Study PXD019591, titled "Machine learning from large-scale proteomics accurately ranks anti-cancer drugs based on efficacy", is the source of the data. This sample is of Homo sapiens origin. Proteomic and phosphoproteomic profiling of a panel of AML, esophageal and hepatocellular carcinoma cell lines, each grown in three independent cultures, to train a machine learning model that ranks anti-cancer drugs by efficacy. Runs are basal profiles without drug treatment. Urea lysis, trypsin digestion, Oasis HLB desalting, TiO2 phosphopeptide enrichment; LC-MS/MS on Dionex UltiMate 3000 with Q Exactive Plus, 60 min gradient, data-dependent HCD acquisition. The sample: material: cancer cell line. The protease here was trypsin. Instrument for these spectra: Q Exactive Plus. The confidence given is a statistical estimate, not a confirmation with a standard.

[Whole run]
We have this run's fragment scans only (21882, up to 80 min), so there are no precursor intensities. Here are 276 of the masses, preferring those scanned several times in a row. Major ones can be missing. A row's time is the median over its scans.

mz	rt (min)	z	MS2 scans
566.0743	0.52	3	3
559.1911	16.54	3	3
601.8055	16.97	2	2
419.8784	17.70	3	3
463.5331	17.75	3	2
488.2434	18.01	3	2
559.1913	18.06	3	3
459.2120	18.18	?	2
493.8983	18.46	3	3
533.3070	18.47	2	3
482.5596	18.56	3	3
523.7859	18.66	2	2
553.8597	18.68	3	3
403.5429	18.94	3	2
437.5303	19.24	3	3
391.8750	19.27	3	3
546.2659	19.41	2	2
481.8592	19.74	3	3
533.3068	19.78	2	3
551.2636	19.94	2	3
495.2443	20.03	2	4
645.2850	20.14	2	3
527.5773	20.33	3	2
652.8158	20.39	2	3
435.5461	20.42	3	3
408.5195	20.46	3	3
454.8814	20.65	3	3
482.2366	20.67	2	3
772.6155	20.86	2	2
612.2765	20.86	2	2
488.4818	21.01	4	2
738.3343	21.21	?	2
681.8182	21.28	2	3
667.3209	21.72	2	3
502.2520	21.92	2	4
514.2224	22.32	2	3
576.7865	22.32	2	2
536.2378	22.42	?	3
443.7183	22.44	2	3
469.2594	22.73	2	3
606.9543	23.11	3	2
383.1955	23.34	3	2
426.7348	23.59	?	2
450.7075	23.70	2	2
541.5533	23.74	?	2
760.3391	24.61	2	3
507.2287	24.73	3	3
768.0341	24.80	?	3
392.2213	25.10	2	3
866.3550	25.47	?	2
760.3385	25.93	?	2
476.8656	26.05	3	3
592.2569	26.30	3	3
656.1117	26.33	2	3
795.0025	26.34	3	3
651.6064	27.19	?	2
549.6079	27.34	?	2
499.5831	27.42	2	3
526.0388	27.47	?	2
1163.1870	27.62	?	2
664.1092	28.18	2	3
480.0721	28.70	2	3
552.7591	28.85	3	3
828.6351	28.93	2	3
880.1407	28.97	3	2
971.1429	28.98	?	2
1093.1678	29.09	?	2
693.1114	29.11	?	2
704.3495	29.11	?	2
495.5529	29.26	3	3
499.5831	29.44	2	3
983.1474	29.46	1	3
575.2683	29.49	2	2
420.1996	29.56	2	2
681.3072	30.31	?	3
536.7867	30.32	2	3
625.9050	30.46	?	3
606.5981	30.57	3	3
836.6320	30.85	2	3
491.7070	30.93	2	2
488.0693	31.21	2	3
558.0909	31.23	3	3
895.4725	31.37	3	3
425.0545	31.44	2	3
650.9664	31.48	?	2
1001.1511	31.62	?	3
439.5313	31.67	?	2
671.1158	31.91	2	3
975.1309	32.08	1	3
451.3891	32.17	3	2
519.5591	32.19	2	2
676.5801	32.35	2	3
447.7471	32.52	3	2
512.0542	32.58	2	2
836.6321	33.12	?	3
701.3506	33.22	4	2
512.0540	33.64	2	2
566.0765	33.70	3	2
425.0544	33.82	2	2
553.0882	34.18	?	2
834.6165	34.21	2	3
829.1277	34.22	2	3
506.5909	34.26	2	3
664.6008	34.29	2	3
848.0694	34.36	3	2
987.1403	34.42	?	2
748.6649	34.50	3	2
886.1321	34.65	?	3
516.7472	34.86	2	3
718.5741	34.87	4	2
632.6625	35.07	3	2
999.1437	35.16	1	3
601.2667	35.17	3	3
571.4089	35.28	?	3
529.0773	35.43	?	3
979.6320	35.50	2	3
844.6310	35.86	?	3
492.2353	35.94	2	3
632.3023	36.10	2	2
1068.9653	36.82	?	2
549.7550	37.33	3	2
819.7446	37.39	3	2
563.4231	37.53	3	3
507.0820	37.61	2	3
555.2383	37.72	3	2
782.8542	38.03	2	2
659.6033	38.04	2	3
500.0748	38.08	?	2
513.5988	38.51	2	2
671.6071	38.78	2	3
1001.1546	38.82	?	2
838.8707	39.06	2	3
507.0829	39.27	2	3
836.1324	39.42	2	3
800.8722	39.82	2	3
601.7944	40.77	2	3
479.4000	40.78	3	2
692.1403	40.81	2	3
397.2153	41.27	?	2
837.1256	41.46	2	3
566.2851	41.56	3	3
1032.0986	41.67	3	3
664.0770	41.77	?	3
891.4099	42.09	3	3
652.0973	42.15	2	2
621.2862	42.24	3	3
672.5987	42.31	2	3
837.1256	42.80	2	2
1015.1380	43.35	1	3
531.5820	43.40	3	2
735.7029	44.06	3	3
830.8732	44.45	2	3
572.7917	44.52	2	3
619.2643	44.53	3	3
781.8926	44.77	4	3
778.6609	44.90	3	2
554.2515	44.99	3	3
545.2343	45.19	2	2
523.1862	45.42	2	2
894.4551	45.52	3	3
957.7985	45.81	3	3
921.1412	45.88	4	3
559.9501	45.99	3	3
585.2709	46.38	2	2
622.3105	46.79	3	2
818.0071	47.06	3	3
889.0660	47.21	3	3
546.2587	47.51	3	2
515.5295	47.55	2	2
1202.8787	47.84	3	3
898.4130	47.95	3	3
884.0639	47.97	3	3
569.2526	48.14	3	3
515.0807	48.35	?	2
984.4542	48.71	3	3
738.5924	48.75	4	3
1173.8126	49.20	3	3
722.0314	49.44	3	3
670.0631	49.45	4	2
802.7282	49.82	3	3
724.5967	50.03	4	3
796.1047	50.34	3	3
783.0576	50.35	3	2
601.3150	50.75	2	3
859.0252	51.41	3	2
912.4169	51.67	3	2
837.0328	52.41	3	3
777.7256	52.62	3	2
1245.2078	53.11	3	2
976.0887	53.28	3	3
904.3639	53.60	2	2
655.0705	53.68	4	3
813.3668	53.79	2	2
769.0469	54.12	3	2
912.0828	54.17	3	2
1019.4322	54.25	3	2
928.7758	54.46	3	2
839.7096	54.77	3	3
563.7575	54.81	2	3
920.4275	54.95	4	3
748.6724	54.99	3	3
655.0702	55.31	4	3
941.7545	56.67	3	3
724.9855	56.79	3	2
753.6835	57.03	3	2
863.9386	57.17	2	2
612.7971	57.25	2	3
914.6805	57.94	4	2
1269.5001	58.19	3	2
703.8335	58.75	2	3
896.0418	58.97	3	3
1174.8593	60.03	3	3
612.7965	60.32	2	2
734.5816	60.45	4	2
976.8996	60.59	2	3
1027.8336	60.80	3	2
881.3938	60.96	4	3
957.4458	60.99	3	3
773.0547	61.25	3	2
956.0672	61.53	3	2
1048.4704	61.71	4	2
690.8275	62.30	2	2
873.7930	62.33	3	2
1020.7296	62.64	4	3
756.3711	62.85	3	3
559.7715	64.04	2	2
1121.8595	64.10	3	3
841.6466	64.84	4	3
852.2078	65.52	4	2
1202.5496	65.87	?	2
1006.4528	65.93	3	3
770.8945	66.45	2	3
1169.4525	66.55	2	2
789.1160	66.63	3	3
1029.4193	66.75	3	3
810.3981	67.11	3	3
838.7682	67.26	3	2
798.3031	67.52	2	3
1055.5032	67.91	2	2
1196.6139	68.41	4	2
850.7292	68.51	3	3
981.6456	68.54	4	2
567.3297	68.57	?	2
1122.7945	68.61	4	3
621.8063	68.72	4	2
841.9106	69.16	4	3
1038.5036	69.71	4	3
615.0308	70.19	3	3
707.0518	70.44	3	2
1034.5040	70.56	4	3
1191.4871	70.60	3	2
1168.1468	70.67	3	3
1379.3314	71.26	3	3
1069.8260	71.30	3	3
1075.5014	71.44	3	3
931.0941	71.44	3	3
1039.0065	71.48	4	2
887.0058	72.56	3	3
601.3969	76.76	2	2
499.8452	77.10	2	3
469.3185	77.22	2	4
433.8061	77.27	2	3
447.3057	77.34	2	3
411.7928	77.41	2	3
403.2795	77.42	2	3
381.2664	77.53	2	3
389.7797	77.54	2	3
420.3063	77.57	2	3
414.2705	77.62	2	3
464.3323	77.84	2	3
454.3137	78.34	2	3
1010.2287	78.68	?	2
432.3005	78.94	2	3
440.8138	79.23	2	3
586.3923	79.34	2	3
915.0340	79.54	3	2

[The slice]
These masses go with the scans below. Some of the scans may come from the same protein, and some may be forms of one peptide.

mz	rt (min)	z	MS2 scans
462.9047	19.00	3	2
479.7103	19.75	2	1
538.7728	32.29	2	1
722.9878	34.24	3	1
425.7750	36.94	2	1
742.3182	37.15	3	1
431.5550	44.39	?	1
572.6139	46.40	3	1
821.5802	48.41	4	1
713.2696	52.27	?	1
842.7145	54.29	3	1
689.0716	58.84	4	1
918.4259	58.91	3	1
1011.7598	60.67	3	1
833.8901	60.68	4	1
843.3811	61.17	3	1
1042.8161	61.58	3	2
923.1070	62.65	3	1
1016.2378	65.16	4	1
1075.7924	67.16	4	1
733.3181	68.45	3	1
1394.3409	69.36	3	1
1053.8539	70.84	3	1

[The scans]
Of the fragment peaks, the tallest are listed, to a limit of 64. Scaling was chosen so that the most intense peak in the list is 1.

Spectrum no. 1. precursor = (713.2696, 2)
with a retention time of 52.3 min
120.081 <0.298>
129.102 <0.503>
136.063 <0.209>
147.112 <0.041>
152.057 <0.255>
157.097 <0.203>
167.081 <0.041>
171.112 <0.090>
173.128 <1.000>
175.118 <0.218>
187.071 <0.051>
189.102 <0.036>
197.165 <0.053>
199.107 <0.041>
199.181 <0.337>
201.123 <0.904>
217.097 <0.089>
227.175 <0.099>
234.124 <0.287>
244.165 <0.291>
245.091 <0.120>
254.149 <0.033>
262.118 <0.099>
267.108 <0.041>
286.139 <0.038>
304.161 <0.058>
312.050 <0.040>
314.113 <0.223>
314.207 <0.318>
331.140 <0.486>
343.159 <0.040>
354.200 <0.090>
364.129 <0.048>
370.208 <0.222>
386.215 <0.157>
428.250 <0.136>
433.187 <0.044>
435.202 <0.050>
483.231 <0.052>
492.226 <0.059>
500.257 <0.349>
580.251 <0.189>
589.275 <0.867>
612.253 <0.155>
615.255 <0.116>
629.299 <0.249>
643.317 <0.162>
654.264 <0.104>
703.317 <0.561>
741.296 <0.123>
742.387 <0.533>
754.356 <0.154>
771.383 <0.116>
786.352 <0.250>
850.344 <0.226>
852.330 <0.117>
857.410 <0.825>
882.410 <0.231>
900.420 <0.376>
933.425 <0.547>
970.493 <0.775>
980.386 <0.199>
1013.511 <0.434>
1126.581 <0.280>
Identified fragments: [(589.275, "y5"), (703.317, "y6"), (933.425, "y8-CH4SO"), (331.140, "b3-H3PO4"), (120.081, "immonium F"), (234.124, "a2"), (786.352, "y7-CH4SO"), (175.118, "y1"), (980.386, "y8-NH3"), (245.091, "b2-NH3"), (262.118, "b2"), (492.226, "y4"), (304.161, "y2"), (435.202, "y3"), (343.159, "y6-H2O++"), (286.139, "y5-H2O++")]
Peptide: NFS[Phospho]FM[Oxidation]NPGMER 99%
Protein: Protein kinase C theta type (PRKCQ, Q04759)
Probably mixed in: GVEGLIDIENPNR [z=2] - b2 157.097, y3 386.215, y4 500.257, y5 629.299, y6 742.387, y7 857.410, y8 970.493

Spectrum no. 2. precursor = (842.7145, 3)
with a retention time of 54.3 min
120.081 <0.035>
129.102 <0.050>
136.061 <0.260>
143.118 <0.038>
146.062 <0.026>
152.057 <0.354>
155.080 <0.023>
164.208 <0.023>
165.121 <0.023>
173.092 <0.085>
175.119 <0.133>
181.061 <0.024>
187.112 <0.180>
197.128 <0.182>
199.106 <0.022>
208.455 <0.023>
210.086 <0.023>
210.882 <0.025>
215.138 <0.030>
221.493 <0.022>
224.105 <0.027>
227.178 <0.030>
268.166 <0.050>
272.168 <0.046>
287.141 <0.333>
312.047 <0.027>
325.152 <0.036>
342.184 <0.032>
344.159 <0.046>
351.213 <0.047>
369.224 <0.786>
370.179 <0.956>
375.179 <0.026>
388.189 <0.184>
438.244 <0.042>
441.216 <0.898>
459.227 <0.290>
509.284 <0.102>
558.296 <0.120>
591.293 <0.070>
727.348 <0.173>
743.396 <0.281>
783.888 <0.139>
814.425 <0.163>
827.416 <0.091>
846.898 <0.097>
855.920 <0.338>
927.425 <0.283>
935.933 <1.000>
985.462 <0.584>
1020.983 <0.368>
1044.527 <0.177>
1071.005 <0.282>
Identified fragments: [(935.933, "y18-H3PO4++"), (370.179, "b3-H2O"), (441.216, "b4-H2O"), (369.224, "y3"), (985.462, "y19-H3PO4++"), (1020.983, "y20-H3PO4++"), (855.920, "y17-H3PO4++"), (287.141, "b2"), (459.227, "b4"), (743.396, "y7-H3PO4"), (388.189, "b3"), (197.128, "int. LT-H2O"), (1044.527, "y10-H3PO4"), (727.348, "y14-H3PO4++"), (814.425, "y8-H3PO4"), (783.888, "y15-H3PO4++"), (175.119, "y1"), (558.296, "b5"), (509.284, "y5-H3PO4"), (173.092, "int. TA"), (591.293, "y11-H3PO4++"), (351.213, "y3-H2O"), (272.168, "y2"), (438.244, "y4-H3PO4"), (215.138, "int. LT"), (146.062, "a1"), (155.080, "int. TA-H2O")]
Peptide: [Acetyl]-MLTAVC[Carbamidomethyl]GSLGSQHTEAPHAS[Phospho]PPR 99%
Protein: Transcription factor Sp6 (SP6, Q3SY56)

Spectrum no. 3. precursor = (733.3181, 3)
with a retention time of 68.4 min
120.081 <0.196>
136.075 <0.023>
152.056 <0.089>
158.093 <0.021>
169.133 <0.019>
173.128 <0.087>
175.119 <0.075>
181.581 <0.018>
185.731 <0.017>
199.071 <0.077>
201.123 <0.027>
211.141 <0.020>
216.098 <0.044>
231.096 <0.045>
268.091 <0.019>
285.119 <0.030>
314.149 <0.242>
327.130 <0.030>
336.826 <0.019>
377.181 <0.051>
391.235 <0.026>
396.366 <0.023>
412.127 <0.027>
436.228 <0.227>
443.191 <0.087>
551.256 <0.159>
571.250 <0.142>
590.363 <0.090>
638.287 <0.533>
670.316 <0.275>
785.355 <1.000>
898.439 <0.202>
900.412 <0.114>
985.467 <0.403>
Identified fragments: [(785.355, "y6"), (638.287, "y5"), (985.467, "y8"), (670.316, "b7-H3PO4"), (314.149, "b3-H3PO4"), (436.228, "y3"), (898.439, "y7"), (120.081, "immonium F"), (551.256, "y4"), (571.250, "b6-H3PO4"), (900.412, "b9-H3PO4"), (443.191, "b4-H3PO4"), (173.128, "int. VT-CO"), (175.119, "y1"), (231.096, "int. TE"), (216.098, "int. SQ"), (201.123, "int. VT"), (412.127, "b3"), (158.093, "y1-NH3")]
Peptide: S[Phospho]PFEGAVTESQSLFSDNFR 99%
Protein: Isoform 2 of CCR4-NOT transcription complex subunit 4 (CNOT4, O95628-2) (or a close relative)

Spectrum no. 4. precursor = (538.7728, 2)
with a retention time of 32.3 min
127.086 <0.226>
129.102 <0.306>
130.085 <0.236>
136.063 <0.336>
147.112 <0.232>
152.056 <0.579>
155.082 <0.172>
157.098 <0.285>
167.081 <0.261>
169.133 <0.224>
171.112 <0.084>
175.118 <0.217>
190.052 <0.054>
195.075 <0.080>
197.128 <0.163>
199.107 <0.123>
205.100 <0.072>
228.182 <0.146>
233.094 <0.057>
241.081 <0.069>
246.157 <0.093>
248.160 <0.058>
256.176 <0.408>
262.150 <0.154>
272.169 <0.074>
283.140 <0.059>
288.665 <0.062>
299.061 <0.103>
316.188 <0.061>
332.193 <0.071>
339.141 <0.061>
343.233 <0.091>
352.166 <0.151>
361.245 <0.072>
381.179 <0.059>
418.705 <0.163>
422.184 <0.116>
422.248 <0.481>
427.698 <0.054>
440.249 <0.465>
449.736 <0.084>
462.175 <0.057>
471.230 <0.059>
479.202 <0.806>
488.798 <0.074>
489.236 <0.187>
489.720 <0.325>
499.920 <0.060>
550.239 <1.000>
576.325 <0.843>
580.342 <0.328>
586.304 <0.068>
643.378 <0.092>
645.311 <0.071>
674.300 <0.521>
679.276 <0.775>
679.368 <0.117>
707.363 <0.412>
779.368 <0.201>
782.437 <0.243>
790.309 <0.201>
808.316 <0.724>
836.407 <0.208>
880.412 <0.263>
Identified fragments: [(440.249, "y9-H3PO4++"), (580.342, "y6-H3PO4"), (129.102, "y1-H2O"), (880.412, "y8"), (782.437, "y8-H3PO4"), (130.085, "y1-NH3"), (147.112, "y1"), (169.133, "a2"), (779.368, "y7"), (489.236, "y9++"), (197.128, "b2"), (343.233, "y3"), (381.179, "y7-H2O++")]
Peptide: VPTTPAS[Phospho]PVK 75% / VPTT[Phospho]PASPVK 20%
Protein: Protein Jade-1 (JADE1, Q6IE81)

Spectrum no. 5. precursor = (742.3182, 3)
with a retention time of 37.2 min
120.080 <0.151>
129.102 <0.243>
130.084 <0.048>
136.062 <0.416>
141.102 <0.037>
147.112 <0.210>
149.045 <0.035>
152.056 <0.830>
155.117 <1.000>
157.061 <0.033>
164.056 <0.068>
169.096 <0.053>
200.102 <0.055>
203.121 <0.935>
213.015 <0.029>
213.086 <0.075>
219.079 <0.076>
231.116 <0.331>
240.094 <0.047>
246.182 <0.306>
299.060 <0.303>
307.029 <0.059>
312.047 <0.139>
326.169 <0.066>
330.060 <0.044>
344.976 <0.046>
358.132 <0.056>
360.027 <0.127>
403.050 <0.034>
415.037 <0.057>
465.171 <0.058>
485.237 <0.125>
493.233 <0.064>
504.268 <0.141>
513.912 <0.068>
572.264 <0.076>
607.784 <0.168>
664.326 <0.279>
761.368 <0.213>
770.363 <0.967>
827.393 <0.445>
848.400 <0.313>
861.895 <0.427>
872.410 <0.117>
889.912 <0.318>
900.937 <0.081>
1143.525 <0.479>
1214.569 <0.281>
Identified fragments: [(770.363, "y15++"), (203.121, "a2"), (1143.525, "y11"), (827.393, "y16++"), (861.895, "y17-H2O++"), (231.116, "b2"), (848.400, "y8"), (246.182, "y2"), (1214.569, "y12"), (664.326, "y13++"), (129.102, "y1-H2O"), (761.368, "y7"), (147.112, "y1"), (607.784, "y12++"), (504.268, "y4"), (572.264, "y11++"), (213.086, "int. PD"), (326.169, "int. PDL"), (493.233, "y9++"), (130.084, "y1-NH3")]
Peptide: VMS[Phospho]SSNPDLAGTHSAADEEVK 40% / VMSSS[Phospho]NPDLAGTHSAADEEVK 30% / VMSS[Phospho]SNPDLAGTHSAADEEVK 25%
Protein: Dedicator of cytokinesis protein 8 (DOCK8, Q8NF50)

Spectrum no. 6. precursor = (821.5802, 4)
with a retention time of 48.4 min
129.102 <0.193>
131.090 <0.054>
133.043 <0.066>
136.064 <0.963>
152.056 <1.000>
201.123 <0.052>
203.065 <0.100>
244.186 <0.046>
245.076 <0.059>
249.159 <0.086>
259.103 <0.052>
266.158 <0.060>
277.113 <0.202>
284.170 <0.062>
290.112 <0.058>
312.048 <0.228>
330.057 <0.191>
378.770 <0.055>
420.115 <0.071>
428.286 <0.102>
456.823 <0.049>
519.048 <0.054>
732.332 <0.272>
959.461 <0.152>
Identified fragments: [(732.332, "y6"), (129.102, "y1-H2O"), (959.461, "y8"), (203.065, "b2"), (420.115, "b4"), (133.043, "immonium C(cam)"), (284.170, "y2"), (266.158, "y2-H2O")]
Peptide: DSGC[Carbamidomethyl]YIS[Phospho]SGNSDNGKEDLESENLSDM[Oxidation]VHK 15% / DSGC[Carbamidomethyl]YISSGNS[Phospho]DNGKEDLESENLSDM[Oxidation]VHK 15% / DSGC[Carbamidomethyl]YISS[Phospho]GNSDNGKEDLESENLSDM[Oxidation]VHK 15% / DSGC[Carbamidomethyl]YISSGNSDNGKEDLES[Phospho]ENLSDM[Oxidation]VHK 10%
Protein: SAM domain-containing protein SAMSN-1 (SAMSN1, Q9NSI8), if the peptide is right

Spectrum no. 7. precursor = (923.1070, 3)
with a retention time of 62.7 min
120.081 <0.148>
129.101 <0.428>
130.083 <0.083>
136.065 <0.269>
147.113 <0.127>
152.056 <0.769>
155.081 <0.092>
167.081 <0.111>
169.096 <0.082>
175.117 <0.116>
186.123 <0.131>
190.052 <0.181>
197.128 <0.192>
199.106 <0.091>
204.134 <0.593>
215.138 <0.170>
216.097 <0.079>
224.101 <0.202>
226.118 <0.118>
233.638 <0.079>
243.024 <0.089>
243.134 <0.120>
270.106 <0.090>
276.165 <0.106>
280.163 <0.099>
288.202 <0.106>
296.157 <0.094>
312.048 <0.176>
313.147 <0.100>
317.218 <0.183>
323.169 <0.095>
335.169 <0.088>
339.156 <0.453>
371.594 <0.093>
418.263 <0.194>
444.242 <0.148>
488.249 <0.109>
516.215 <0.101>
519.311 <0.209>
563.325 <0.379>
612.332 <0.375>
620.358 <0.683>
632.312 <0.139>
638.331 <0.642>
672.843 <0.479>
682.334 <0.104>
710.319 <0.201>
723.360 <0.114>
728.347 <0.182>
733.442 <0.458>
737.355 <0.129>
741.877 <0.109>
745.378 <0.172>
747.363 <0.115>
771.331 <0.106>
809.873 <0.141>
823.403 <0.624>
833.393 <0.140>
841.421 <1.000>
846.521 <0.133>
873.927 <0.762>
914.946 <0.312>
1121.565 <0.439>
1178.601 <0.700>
Identified fragments: [(841.421, "b7"), (1178.601, "y11"), (620.358, "y6"), (638.331, "y12++"), (823.403, "b7-H2O"), (204.134, "y2"), (672.843, "y13-H3PO4++"), (733.442, "y7"), (1121.565, "y10"), (129.101, "y1-H2O"), (914.946, "y18-H3PO4++"), (519.311, "y5"), (710.319, "b6-H2O"), (418.263, "y4"), (317.218, "y3"), (728.347, "b6"), (215.138, "a2"), (120.081, "immonium F"), (846.521, "y8"), (186.123, "y2-H2O"), (147.113, "y1"), (243.134, "b2"), (488.249, "int. C[Carbamidomethyl]LLT"), (155.081, "int. PG"), (270.106, "int. PGD")]
Peptide: ELNFSHLPSNSVS[Phospho]PGDC[Carbamidomethyl]LLTTTLGK 70% / ELNFSHLPSNS[Phospho]VSPGDC[Carbamidomethyl]LLTTTLGK 20% / ELNFSHLPS[Phospho]NSVSPGDC[Carbamidomethyl]LLTTTLGK 10%
Protein: RecQ-like DNA helicase BLM (BLM, P54132)

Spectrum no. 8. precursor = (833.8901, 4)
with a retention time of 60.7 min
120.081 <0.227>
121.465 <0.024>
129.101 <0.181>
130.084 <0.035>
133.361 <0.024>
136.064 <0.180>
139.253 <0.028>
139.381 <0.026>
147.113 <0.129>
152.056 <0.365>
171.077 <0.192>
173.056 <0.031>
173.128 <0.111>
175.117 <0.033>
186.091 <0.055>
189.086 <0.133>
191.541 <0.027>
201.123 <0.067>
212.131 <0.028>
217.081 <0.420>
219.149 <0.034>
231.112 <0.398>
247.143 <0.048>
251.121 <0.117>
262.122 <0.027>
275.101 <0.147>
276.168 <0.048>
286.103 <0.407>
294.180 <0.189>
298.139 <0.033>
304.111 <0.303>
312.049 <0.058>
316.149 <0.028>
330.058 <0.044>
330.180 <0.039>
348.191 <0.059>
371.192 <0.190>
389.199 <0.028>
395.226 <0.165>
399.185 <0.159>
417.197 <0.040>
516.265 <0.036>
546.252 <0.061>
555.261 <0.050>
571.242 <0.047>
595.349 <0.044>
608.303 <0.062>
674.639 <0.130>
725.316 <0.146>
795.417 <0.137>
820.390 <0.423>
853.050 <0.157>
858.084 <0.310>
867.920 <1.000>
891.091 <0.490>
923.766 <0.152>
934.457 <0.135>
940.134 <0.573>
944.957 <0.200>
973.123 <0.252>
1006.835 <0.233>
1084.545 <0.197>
Identified fragments: [(867.920, "y15++"), (217.081, "b2"), (286.103, "b3-H2O"), (304.111, "b3"), (120.081, "immonium F"), (944.957, "y17-H3PO4++"), (294.180, "y2"), (129.101, "y1-H2O"), (395.226, "y3"), (399.185, "b4-H2O"), (853.050, "y22+++"), (923.766, "y24+++"), (795.417, "y7"), (189.086, "a2"), (147.113, "y1"), (173.128, "int. SL-CO"), (201.123, "int. SL"), (546.252, "b5-H2O"), (348.191, "int. SLF"), (247.143, "int. FV"), (276.168, "y2-H2O"), (571.242, "int. PSRDD"), (595.349, "y5"), (417.197, "b4"), (330.180, "int. SLF-H2O"), (130.084, "y1-NH3"), (219.149, "int. FV-CO"), (298.139, "int. DSL-H2O"), (316.149, "int. DSL"), (389.199, "a4")]
Peptide: TDSLFVLPSRDDAT[Phospho]PVRDEPMDAESITFK 75% / TDSLFVLPS[Phospho]RDDATPVRDEPMDAESITFK 10%
Protein: E3 ubiquitin-protein ligase RBBP6 (RBBP6, Q7Z6E9)

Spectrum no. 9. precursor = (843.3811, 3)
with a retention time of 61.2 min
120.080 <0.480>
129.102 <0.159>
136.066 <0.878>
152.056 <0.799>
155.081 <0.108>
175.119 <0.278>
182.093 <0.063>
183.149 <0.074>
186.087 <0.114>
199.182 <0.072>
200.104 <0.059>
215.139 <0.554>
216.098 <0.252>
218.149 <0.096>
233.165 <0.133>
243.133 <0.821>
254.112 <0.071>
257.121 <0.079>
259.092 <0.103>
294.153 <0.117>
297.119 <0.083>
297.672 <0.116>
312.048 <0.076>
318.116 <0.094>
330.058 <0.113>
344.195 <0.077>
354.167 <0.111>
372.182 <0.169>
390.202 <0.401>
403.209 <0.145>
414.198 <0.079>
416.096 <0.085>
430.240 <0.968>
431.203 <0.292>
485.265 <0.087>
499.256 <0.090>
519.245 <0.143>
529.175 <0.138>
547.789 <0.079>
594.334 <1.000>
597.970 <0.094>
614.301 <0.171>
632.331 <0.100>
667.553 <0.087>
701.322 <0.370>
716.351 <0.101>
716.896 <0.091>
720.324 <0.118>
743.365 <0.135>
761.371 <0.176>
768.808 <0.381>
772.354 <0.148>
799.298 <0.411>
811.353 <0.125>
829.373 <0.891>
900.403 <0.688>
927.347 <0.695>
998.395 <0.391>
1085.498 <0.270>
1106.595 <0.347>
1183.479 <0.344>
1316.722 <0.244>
Identified fragments: [(430.240, "y4"), (829.373, "y9-H3PO4"), (243.133, "b2"), (927.347, "y9"), (215.139, "a2"), (120.080, "immonium F"), (799.298, "y7"), (390.202, "b3"), (998.395, "y10"), (701.322, "y7-H3PO4"), (1183.479, "y12"), (175.119, "y1"), (1085.498, "y12-H3PO4"), (216.098, "int. SQ"), (761.371, "b6"), (772.354, "y8-H3PO4"), (519.245, "int. FIEE"), (743.365, "b6-H2O"), (186.087, "int. QG"), (259.092, "int. EE"), (632.331, "b5"), (499.256, "y5-H3PO4"), (200.104, "int. QA")]
Peptide: ELFIEEIQAGSQGQAGASDS[Phospho]PSAR 98%
Protein: Homeobox protein cut-like 1 (CUX1, P39880)

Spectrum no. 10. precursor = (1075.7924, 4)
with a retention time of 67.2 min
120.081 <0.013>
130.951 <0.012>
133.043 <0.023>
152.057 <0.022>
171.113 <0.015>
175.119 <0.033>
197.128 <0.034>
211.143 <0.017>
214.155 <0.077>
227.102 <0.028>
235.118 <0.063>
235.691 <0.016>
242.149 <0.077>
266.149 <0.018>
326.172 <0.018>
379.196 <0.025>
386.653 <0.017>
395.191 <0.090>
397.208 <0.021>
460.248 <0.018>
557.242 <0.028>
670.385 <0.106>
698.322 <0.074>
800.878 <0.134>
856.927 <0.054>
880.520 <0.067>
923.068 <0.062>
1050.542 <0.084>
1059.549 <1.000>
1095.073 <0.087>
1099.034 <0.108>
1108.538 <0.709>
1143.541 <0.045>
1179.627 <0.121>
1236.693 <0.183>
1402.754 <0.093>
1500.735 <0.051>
Identified fragments: [(1059.549, "y21-H3PO4++"), (1108.538, "y21++"), (1236.693, "y12"), (800.878, "b14-NH3++"), (670.385, "y6"), (1402.754, "y14-H3PO4"), (395.191, "int. PPAE"), (1095.073, "y22-H3PO4++"), (214.155, "a2"), (242.149, "b2"), (880.520, "y8"), (235.118, "int. PH"), (856.927, "b15-H2O++"), (1500.735, "y14"), (175.119, "y1"), (557.242, "b5-NH3"), (227.102, "int. PE"), (133.043, "immonium C(cam)"), (397.208, "b4-NH3"), (460.248, "y4"), (266.149, "int. APP"), (326.172, "b3-NH3"), (211.143, "int. LP"), (171.113, "int. LG")]
Peptide: QLTAC[Carbamidomethyl]PELPHNVQEILGLAPPAEPHSPS[Phospho]PTASPLPLSPTR 50% / QLTAC[Carbamidomethyl]PELPHNVQEILGLAPPAEPHS[Phospho]PSPTASPLPLSPTR 5%
Protein: TBC1 domain family member 17 (TBC1D17, Q9HA65), if the peptide is right

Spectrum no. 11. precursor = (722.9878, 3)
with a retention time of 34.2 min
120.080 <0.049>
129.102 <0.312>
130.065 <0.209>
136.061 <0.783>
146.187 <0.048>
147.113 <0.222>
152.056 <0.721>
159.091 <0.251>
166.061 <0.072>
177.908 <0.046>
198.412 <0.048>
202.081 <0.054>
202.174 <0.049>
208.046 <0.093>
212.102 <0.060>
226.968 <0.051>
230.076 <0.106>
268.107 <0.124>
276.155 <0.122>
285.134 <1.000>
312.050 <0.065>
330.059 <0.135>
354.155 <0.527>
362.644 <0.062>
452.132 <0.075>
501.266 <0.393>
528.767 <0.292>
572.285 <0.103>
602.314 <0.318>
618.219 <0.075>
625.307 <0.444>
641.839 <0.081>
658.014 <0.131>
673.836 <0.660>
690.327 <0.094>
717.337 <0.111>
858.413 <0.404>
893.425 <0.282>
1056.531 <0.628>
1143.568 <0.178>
Identified fragments: [(285.134, "b2"), (1056.531, "y9"), (354.155, "b3-H3PO4"), (858.413, "y15++"), (501.266, "y4"), (602.314, "y5"), (129.102, "y1-H2O"), (528.767, "y9++"), (159.091, "immonium W"), (147.113, "y1"), (1143.568, "y10"), (276.155, "y2"), (717.337, "y6"), (572.285, "y10++"), (690.327, "parent-H3PO4+++"), (452.132, "b3"), (212.102, "int. PN"), (120.080, "immonium F")]
Peptide: FHS[Phospho]PSTTWSPNKDTPQEK 99%
Protein: Protein SCAF11 (SCAF11, Q99590)

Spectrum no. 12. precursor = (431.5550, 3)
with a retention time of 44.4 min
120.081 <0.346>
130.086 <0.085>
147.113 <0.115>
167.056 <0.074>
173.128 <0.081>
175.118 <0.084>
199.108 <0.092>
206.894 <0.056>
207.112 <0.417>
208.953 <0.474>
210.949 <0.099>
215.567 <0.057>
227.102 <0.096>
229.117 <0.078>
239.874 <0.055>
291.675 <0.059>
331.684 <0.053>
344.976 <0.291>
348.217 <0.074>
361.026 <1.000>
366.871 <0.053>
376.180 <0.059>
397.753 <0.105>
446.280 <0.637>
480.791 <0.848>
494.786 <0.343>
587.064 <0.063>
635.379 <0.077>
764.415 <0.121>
Identified fragments: [(480.791, "y9-H3PO4++"), (446.280, "y8++"), (207.112, "a2"), (120.081, "immonium F"), (397.753, "y7++"), (175.118, "y1"), (348.217, "y6++"), (291.675, "y5++")]
Peptide: SFS[Phospho]PVLGPRPR 98%
Protein: Palmitoyltransferase ZDHHC8 (ZDHHC8, Q9ULC8)

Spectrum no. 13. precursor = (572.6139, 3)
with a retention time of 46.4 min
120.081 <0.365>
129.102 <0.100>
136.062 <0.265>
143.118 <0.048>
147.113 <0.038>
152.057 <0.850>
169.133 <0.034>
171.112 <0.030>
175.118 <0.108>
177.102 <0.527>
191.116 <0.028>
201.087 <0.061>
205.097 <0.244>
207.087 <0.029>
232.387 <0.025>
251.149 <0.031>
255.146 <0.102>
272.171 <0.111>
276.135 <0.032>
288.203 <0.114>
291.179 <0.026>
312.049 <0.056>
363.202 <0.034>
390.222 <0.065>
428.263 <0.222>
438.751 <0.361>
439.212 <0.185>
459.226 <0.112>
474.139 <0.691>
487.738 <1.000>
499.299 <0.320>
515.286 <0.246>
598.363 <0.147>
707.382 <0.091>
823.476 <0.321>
Identified fragments: [(177.102, "a2"), (120.081, "immonium F"), (823.476, "y8"), (499.299, "y5"), (515.286, "y10-H3PO4++"), (205.097, "b2"), (428.263, "y4"), (598.363, "y6"), (272.171, "y2"), (175.118, "y1"), (255.146, "y2-NH3"), (707.382, "y14-H3PO4++"), (201.087, "int. AE"), (143.118, "int. VA-CO"), (276.135, "b3"), (251.149, "int. IH"), (171.112, "int. VA")]
Peptide: GFAEAIHS[Phospho]PQVAGVPR 99%
Protein: Nucleoprotein TPR (TPR, P12270)

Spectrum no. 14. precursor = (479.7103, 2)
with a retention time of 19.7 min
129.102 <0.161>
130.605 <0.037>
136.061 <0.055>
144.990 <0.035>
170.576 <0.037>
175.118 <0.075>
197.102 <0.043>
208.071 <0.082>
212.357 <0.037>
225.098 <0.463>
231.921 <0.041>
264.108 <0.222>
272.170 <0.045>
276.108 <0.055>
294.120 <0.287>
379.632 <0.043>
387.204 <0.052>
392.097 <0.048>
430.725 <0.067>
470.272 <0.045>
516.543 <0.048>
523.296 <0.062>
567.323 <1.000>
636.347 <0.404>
Identified fragments: [(567.323, "y5"), (225.098, "b2"), (636.347, "y6-H3PO4"), (294.120, "b3-H3PO4"), (175.118, "y1"), (430.725, "parent-H3PO4++"), (387.204, "y7-H3PO4++"), (392.097, "b3"), (470.272, "y4"), (272.170, "y2"), (197.102, "a2")]
Peptide: SHS[Phospho]PPTPR 99%
Protein: tRNA (guanine(26)-N(2))-dimethyltransferase (TRMT1, Q9NXH9)

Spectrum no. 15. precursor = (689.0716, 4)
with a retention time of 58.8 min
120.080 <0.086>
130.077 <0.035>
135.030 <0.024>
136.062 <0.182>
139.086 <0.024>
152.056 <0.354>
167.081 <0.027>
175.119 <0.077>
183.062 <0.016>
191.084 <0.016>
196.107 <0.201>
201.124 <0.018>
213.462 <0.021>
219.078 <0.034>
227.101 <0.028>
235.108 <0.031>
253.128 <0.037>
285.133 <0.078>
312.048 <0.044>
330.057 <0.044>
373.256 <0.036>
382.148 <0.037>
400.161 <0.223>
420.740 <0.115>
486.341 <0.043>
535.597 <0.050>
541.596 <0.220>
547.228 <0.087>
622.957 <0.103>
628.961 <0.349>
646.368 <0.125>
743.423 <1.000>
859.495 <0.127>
Identified fragments: [(743.423, "y6"), (400.161, "b3"), (646.368, "y5"), (420.740, "y7++"), (547.228, "b4"), (120.080, "immonium F"), (285.133, "int. FH"), (175.119, "y1"), (486.341, "y4"), (382.148, "b3-H2O"), (373.256, "y3"), (235.108, "a2")]
Peptide: DFHFVYRPLDGGGGGGGGS[Phospho]PPC[Carbamidomethyl]LVVR 80% / DFHFVY[Phospho]RPLDGGGGGGGGSPPC[Carbamidomethyl]LVVR 10%
Protein: Ras and Rab interactor 3 (RIN3, Q8TB24)

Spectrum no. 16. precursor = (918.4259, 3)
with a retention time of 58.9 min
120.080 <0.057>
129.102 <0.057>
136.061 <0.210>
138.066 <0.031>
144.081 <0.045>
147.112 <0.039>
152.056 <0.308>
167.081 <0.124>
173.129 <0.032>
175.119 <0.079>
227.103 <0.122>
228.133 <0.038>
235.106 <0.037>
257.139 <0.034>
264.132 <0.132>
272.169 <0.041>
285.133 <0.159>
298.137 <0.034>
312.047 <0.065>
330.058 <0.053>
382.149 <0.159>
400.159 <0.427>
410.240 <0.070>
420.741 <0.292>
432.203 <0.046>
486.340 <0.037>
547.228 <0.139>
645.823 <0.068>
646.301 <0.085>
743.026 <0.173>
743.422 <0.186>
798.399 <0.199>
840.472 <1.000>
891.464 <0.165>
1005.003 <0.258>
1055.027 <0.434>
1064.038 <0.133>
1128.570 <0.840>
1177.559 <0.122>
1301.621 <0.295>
Identified fragments: [(840.472, "y7"), (1128.570, "y23-H3PO4++"), (1055.027, "y22-H3PO4++"), (400.159, "b3"), (420.741, "y7++"), (743.422, "y6"), (285.133, "int. FH"), (382.149, "b3-H2O"), (547.228, "b4"), (1177.559, "y23++"), (646.301, "b5"), (175.119, "y1"), (645.823, "b10++"), (120.080, "immonium F"), (432.203, "int. FHF"), (486.340, "y4"), (235.106, "a2"), (257.139, "int. FH-CO")]
Peptide: DFHFVYRPLDGGGGGGGGS[Phospho]PPC[Carbamidomethyl]LVVR 90%
Protein: Ras and Rab interactor 3 (RIN3, Q8TB24)

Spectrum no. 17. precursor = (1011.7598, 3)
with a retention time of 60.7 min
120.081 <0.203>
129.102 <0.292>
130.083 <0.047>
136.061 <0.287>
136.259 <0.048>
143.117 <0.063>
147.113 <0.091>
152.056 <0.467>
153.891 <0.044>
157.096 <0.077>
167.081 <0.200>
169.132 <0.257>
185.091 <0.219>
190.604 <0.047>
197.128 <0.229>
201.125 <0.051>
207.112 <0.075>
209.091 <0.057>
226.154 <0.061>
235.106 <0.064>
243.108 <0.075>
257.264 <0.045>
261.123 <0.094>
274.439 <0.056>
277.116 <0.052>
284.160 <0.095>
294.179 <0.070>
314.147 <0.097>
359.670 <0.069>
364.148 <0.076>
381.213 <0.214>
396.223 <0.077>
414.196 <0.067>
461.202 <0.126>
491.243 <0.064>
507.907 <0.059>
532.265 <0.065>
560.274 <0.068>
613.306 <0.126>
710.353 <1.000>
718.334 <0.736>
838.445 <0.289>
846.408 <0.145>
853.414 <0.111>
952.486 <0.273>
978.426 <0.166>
Identified fragments: [(710.353, "y6"), (129.102, "y1-H2O"), (838.445, "y7"), (952.486, "y8"), (169.132, "a2"), (197.128, "b2"), (185.091, "int. PS"), (381.213, "y3"), (120.081, "immonium F"), (167.081, "int. PS-H2O"), (613.306, "y5"), (461.202, "int. PSFE"), (284.160, "b3"), (147.113, "y1"), (157.096, "int. PS-CO"), (364.148, "int. SFE"), (207.112, "int. SF-CO"), (294.179, "y2"), (560.274, "b5"), (235.106, "int. SF"), (226.154, "int. KP"), (277.116, "int. FE")]
Peptide: VPSFESFEDDC[Carbamidomethyl]SQS[Phospho]LC[Carbamidomethyl]LNKPTMSFK 45% / VPSFESFEDDC[Carbamidomethyl]S[Phospho]QSLC[Carbamidomethyl]LNKPTMSFK 25% / VPSFES[Phospho]FEDDC[Carbamidomethyl]SQSLC[Carbamidomethyl]LNKPTMSFK 20%
Protein: Protein C-ets-2 (ETS2, P15036)

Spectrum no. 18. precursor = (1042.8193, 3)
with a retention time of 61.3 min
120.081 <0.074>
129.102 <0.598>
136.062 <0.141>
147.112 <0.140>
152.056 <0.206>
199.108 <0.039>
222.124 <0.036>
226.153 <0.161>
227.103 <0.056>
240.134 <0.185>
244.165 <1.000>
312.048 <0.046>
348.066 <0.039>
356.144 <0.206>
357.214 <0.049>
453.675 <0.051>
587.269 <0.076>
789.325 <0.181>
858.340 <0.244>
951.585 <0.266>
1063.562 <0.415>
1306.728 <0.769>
Identified fragments: [(244.165, "y2"), (1306.728, "y12"), (129.102, "y1-H2O"), (951.585, "y9"), (858.340, "b8-H3PO4"), (356.144, "int. PEE"), (789.325, "b7"), (226.153, "y2-H2O"), (147.112, "y1"), (587.269, "b5"), (120.081, "immonium F"), (227.103, "int. PE"), (357.214, "b3"), (199.108, "int. PE-CO")]
Peptide: KLDDDSDS[Phospho]PSFFEEKPEEPVVLALDPK 80% / KLDDDSDSPS[Phospho]FFEEKPEEPVVLALDPK 5%
Protein: Activity-dependent neuroprotector homeobox protein (ADNP, Q9H2P0)

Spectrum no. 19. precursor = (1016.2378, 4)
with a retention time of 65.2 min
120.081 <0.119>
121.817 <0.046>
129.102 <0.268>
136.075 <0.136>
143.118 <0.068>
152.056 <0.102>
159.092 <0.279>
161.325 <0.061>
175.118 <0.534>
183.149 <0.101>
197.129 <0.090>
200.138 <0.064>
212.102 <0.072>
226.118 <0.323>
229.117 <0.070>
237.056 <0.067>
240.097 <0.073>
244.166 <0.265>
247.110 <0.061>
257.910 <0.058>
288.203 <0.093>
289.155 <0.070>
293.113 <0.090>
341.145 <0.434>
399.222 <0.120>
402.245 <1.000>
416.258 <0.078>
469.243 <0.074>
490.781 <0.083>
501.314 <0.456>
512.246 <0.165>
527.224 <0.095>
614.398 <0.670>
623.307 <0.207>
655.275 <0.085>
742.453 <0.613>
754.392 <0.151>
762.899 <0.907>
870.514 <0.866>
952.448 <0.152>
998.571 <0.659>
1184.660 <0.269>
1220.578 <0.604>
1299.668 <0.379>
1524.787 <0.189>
Identified fragments: [(402.245, "y3"), (762.899, "y12++"), (870.514, "y7"), (614.398, "y5"), (998.571, "y8"), (742.453, "y6"), (1220.578, "b23-H3PO4++"), (175.118, "y1"), (501.314, "y4"), (341.145, "int. PQD"), (1299.668, "y10"), (226.118, "int. PQ"), (159.092, "immonium W"), (1184.660, "y9"), (1524.787, "y12"), (512.246, "int. PVWE"), (754.392, "y12-NH3++"), (136.075, "immonium Y"), (527.224, "int. PQDW"), (288.203, "y2"), (293.113, "int. YE"), (197.129, "int. VP"), (143.118, "a2")]
Peptide: VAYEGS[Phospho]DSEKGEGAEPLKVPVWEPQDWQQQLVNIR 45% / VAYEGSDS[Phospho]EKGEGAEPLKVPVWEPQDWQQQLVNIR 40%
Protein: Endonuclease III-like protein 1 (NTHL1, P78549)

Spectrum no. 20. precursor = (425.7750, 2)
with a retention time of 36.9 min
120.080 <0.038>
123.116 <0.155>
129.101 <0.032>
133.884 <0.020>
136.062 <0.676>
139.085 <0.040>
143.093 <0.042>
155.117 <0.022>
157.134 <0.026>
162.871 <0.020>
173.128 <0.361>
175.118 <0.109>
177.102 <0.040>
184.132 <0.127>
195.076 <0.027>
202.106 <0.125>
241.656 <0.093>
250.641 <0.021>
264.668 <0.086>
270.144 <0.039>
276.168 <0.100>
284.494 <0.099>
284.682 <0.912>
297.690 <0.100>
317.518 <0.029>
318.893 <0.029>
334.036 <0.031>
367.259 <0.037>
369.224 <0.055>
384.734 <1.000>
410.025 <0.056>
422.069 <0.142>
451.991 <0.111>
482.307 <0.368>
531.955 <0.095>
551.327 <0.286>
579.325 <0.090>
Identified fragments: none made
Peptide: unknown

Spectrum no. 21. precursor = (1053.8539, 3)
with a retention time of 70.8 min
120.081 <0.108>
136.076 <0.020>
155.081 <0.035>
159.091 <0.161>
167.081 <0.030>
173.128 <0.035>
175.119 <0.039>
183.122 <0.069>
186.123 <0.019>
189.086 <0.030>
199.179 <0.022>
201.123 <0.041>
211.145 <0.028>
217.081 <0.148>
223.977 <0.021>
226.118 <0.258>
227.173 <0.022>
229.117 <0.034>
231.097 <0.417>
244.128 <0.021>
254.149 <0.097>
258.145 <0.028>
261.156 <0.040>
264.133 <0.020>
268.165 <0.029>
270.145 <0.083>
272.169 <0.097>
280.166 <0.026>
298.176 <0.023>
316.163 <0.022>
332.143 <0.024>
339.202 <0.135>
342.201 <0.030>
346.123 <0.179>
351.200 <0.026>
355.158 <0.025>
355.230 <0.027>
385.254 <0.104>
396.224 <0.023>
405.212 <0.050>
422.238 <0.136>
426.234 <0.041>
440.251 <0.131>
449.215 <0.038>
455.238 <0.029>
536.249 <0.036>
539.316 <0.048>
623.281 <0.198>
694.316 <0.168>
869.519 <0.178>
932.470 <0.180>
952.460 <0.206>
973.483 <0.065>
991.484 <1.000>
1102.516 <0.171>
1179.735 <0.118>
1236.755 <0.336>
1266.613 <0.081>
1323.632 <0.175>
Identified fragments: [(991.484, "y10"), (226.118, "int. PQ"), (623.281, "y6"), (932.470, "y18++"), (1323.632, "y13"), (1102.516, "y11-NH3"), (694.316, "y7"), (339.202, "int. PQL"), (440.251, "int. PQLT"), (120.081, "immonium F"), (254.149, "b3-H2O"), (1266.613, "y12"), (973.483, "y10-H2O"), (405.212, "int. SAVF"), (426.234, "int. QPSL"), (201.123, "b2"), (261.156, "y2"), (449.215, "y4"), (536.249, "y5"), (173.128, "a2"), (211.145, "int. PL"), (258.145, "int. SAV"), (280.166, "int. PSL-H2O"), (298.176, "int. PSL"), (244.128, "y2-NH3")]
Peptide: ISAVFSVSGS[Phospho]PLAPQLTTGFQPSLASSGMNK 45% / ISAVFS[Phospho]VSGSPLAPQLTTGFQPSLASSGMNK 25% / ISAVFSVS[Phospho]GSPLAPQLTTGFQPSLASSGMNK 15%
Protein: Zinc finger MYM-type protein 4 (ZMYM4, Q5VZL5)

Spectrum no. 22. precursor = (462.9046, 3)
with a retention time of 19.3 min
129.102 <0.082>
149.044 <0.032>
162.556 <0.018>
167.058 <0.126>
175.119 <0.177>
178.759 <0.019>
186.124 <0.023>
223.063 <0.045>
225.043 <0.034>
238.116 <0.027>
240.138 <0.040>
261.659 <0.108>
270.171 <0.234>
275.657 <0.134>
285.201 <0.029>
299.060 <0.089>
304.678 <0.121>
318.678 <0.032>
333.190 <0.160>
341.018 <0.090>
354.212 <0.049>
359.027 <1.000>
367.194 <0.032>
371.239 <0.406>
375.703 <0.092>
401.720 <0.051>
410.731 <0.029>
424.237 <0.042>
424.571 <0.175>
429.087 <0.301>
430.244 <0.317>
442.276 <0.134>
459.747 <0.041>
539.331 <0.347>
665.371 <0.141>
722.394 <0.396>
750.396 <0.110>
Identified fragments: [(371.239, "y3"), (722.394, "y8-H3PO4"), (539.331, "y5"), (430.244, "parent-H3PO4+++"), (270.171, "y5++"), (175.119, "y1"), (333.190, "y7-H3PO4++"), (665.371, "y7-H3PO4"), (275.657, "b5-NH3++"), (442.276, "y4"), (304.678, "y6-H3PO4++"), (750.396, "b8-H3PO4"), (261.659, "y5-NH3++"), (375.703, "b8-H3PO4++"), (354.212, "y3-NH3"), (459.747, "b10-H3PO4++"), (240.138, "b4-NH3++"), (285.201, "b2"), (186.124, "y3++")]
Peptide: RKPNAGGS[Phospho]PAPVR 99%
Protein: MAP7 domain-containing protein 1 (MAP7D1, Q3KQU3)

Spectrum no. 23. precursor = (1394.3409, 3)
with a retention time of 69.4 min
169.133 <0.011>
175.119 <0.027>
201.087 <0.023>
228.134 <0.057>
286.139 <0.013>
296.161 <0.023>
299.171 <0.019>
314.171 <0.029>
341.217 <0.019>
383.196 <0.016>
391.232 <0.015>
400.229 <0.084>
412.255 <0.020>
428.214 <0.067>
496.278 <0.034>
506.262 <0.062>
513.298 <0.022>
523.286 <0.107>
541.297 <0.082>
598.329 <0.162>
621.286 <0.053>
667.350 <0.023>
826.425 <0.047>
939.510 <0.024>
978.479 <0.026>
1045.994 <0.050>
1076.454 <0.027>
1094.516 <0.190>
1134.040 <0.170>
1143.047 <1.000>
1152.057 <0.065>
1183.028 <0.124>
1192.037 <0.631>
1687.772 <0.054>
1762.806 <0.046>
Identified fragments: [(1143.047, "y21-H3PO4++"), (1192.037, "y21++"), (1094.516, "y20-H3PO4++"), (598.329, "y5"), (1183.028, "y21-H2O++"), (523.286, "b5-H2O"), (400.229, "y3"), (541.297, "b5"), (428.214, "b4"), (506.262, "int. PPPVD"), (228.134, "int. LN"), (621.286, "int. PPPVDD"), (1045.994, "y19-H3PO4++"), (826.425, "b8"), (314.171, "b3"), (1076.454, "y9"), (175.119, "y1"), (978.479, "y9-H3PO4"), (939.510, "b9"), (296.161, "b3-H2O"), (667.350, "y6-H3PO4"), (201.087, "b2"), (513.298, "a5"), (412.255, "int. ALNI"), (299.171, "int. ALN"), (341.217, "int. LNI"), (391.232, "int. PVPP"), (286.139, "int. IGD")]
Peptide: EALNIIGDISTSTVSTPVPPPVDDTWLQSASSHS[Phospho]PTPQR 75% / EALNIIGDISTSTVSTPVPPPVDDTWLQSASS[Phospho]HSPTPQR 5%
Protein: Dynamin-2 (DNM2, P50570)

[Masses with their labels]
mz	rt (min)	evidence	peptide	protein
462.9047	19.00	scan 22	RKPNAGGS[Phospho]PAPVR	MAP7D1
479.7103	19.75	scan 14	SHS[Phospho]PPTPR	TRMT1
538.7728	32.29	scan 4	VPTTPAS[Phospho]PVK (site uncertain)	JADE1
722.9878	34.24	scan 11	FHS[Phospho]PSTTWSPNKDTPQEK	SCAF11
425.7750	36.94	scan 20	not assigned	-
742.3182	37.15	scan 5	VMS[Phospho]SSNPDLAGTHSAADEEVK (site uncertain)	DOCK8
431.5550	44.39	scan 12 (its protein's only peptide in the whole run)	SFS[Phospho]PVLGPRPR	ZDHHC8 (rests on one peptide)
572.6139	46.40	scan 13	GFAEAIHS[Phospho]PQVAGVPR	TPR
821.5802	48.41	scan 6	DSGC[Carbamidomethyl]YIS[Phospho]SGNSDNGKEDLESENLSDM[Oxidation]VHK (only a guess)	SAMSN1, if the peptide is right
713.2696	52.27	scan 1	NFS[Phospho]FM[Oxidation]NPGMER	PRKCQ
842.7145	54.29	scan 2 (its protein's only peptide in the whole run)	[Acetyl]-MLTAVC[Carbamidomethyl]GSLGSQHTEAPHAS[Phospho]PPR	SP6 (rests on one peptide)
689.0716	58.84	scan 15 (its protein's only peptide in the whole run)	DFHFVYRPLDGGGGGGGGS[Phospho]PPC[Carbamidomethyl]LVVR (site uncertain)	RIN3 (rests on one peptide)
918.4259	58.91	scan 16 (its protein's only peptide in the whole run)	DFHFVYRPLDGGGGGGGGS[Phospho]PPC[Carbamidomethyl]LVVR	RIN3 (rests on one peptide)
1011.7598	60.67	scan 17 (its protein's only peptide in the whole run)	VPSFESFEDDC[Carbamidomethyl]SQS[Phospho]LC[Carbamidomethyl]LNKPTMSFK (site uncertain)	ETS2 (rests on one peptide)
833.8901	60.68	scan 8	TDSLFVLPSRDDAT[Phospho]PVRDEPMDAESITFK (site uncertain)	RBBP6
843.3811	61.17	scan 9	ELFIEEIQAGSQGQAGASDS[Phospho]PSAR	CUX1
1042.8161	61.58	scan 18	KLDDDSDS[Phospho]PSFFEEKPEEPVVLALDPK (site uncertain)	ADNP
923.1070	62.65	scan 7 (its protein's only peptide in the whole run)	ELNFSHLPSNSVS[Phospho]PGDC[Carbamidomethyl]LLTTTLGK (site uncertain)	BLM (rests on one peptide)
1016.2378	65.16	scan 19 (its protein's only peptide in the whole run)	VAYEGS[Phospho]DSEKGEGAEPLKVPVWEPQDWQQQLVNIR (site uncertain)	NTHL1 (rests on one peptide)
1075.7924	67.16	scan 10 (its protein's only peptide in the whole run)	QLTAC[Carbamidomethyl]PELPHNVQEILGLAPPAEPHSPS[Phospho]PTASPLPLSPTR (only a guess)	TBC1D17, if the peptide is right (rests on one peptide)
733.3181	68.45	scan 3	S[Phospho]PFEGAVTESQSLFSDNFR	CNOT4 (or a close relative)
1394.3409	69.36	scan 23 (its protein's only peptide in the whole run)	EALNIIGDISTSTVSTPVPPPVDDTWLQSASSHS[Phospho]PTPQR (site uncertain)	DNM2 (rests on one peptide)
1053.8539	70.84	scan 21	ISAVFSVSGS[Phospho]PLAPQLTTGFQPSLASSGMNK (site uncertain)	ZMYM4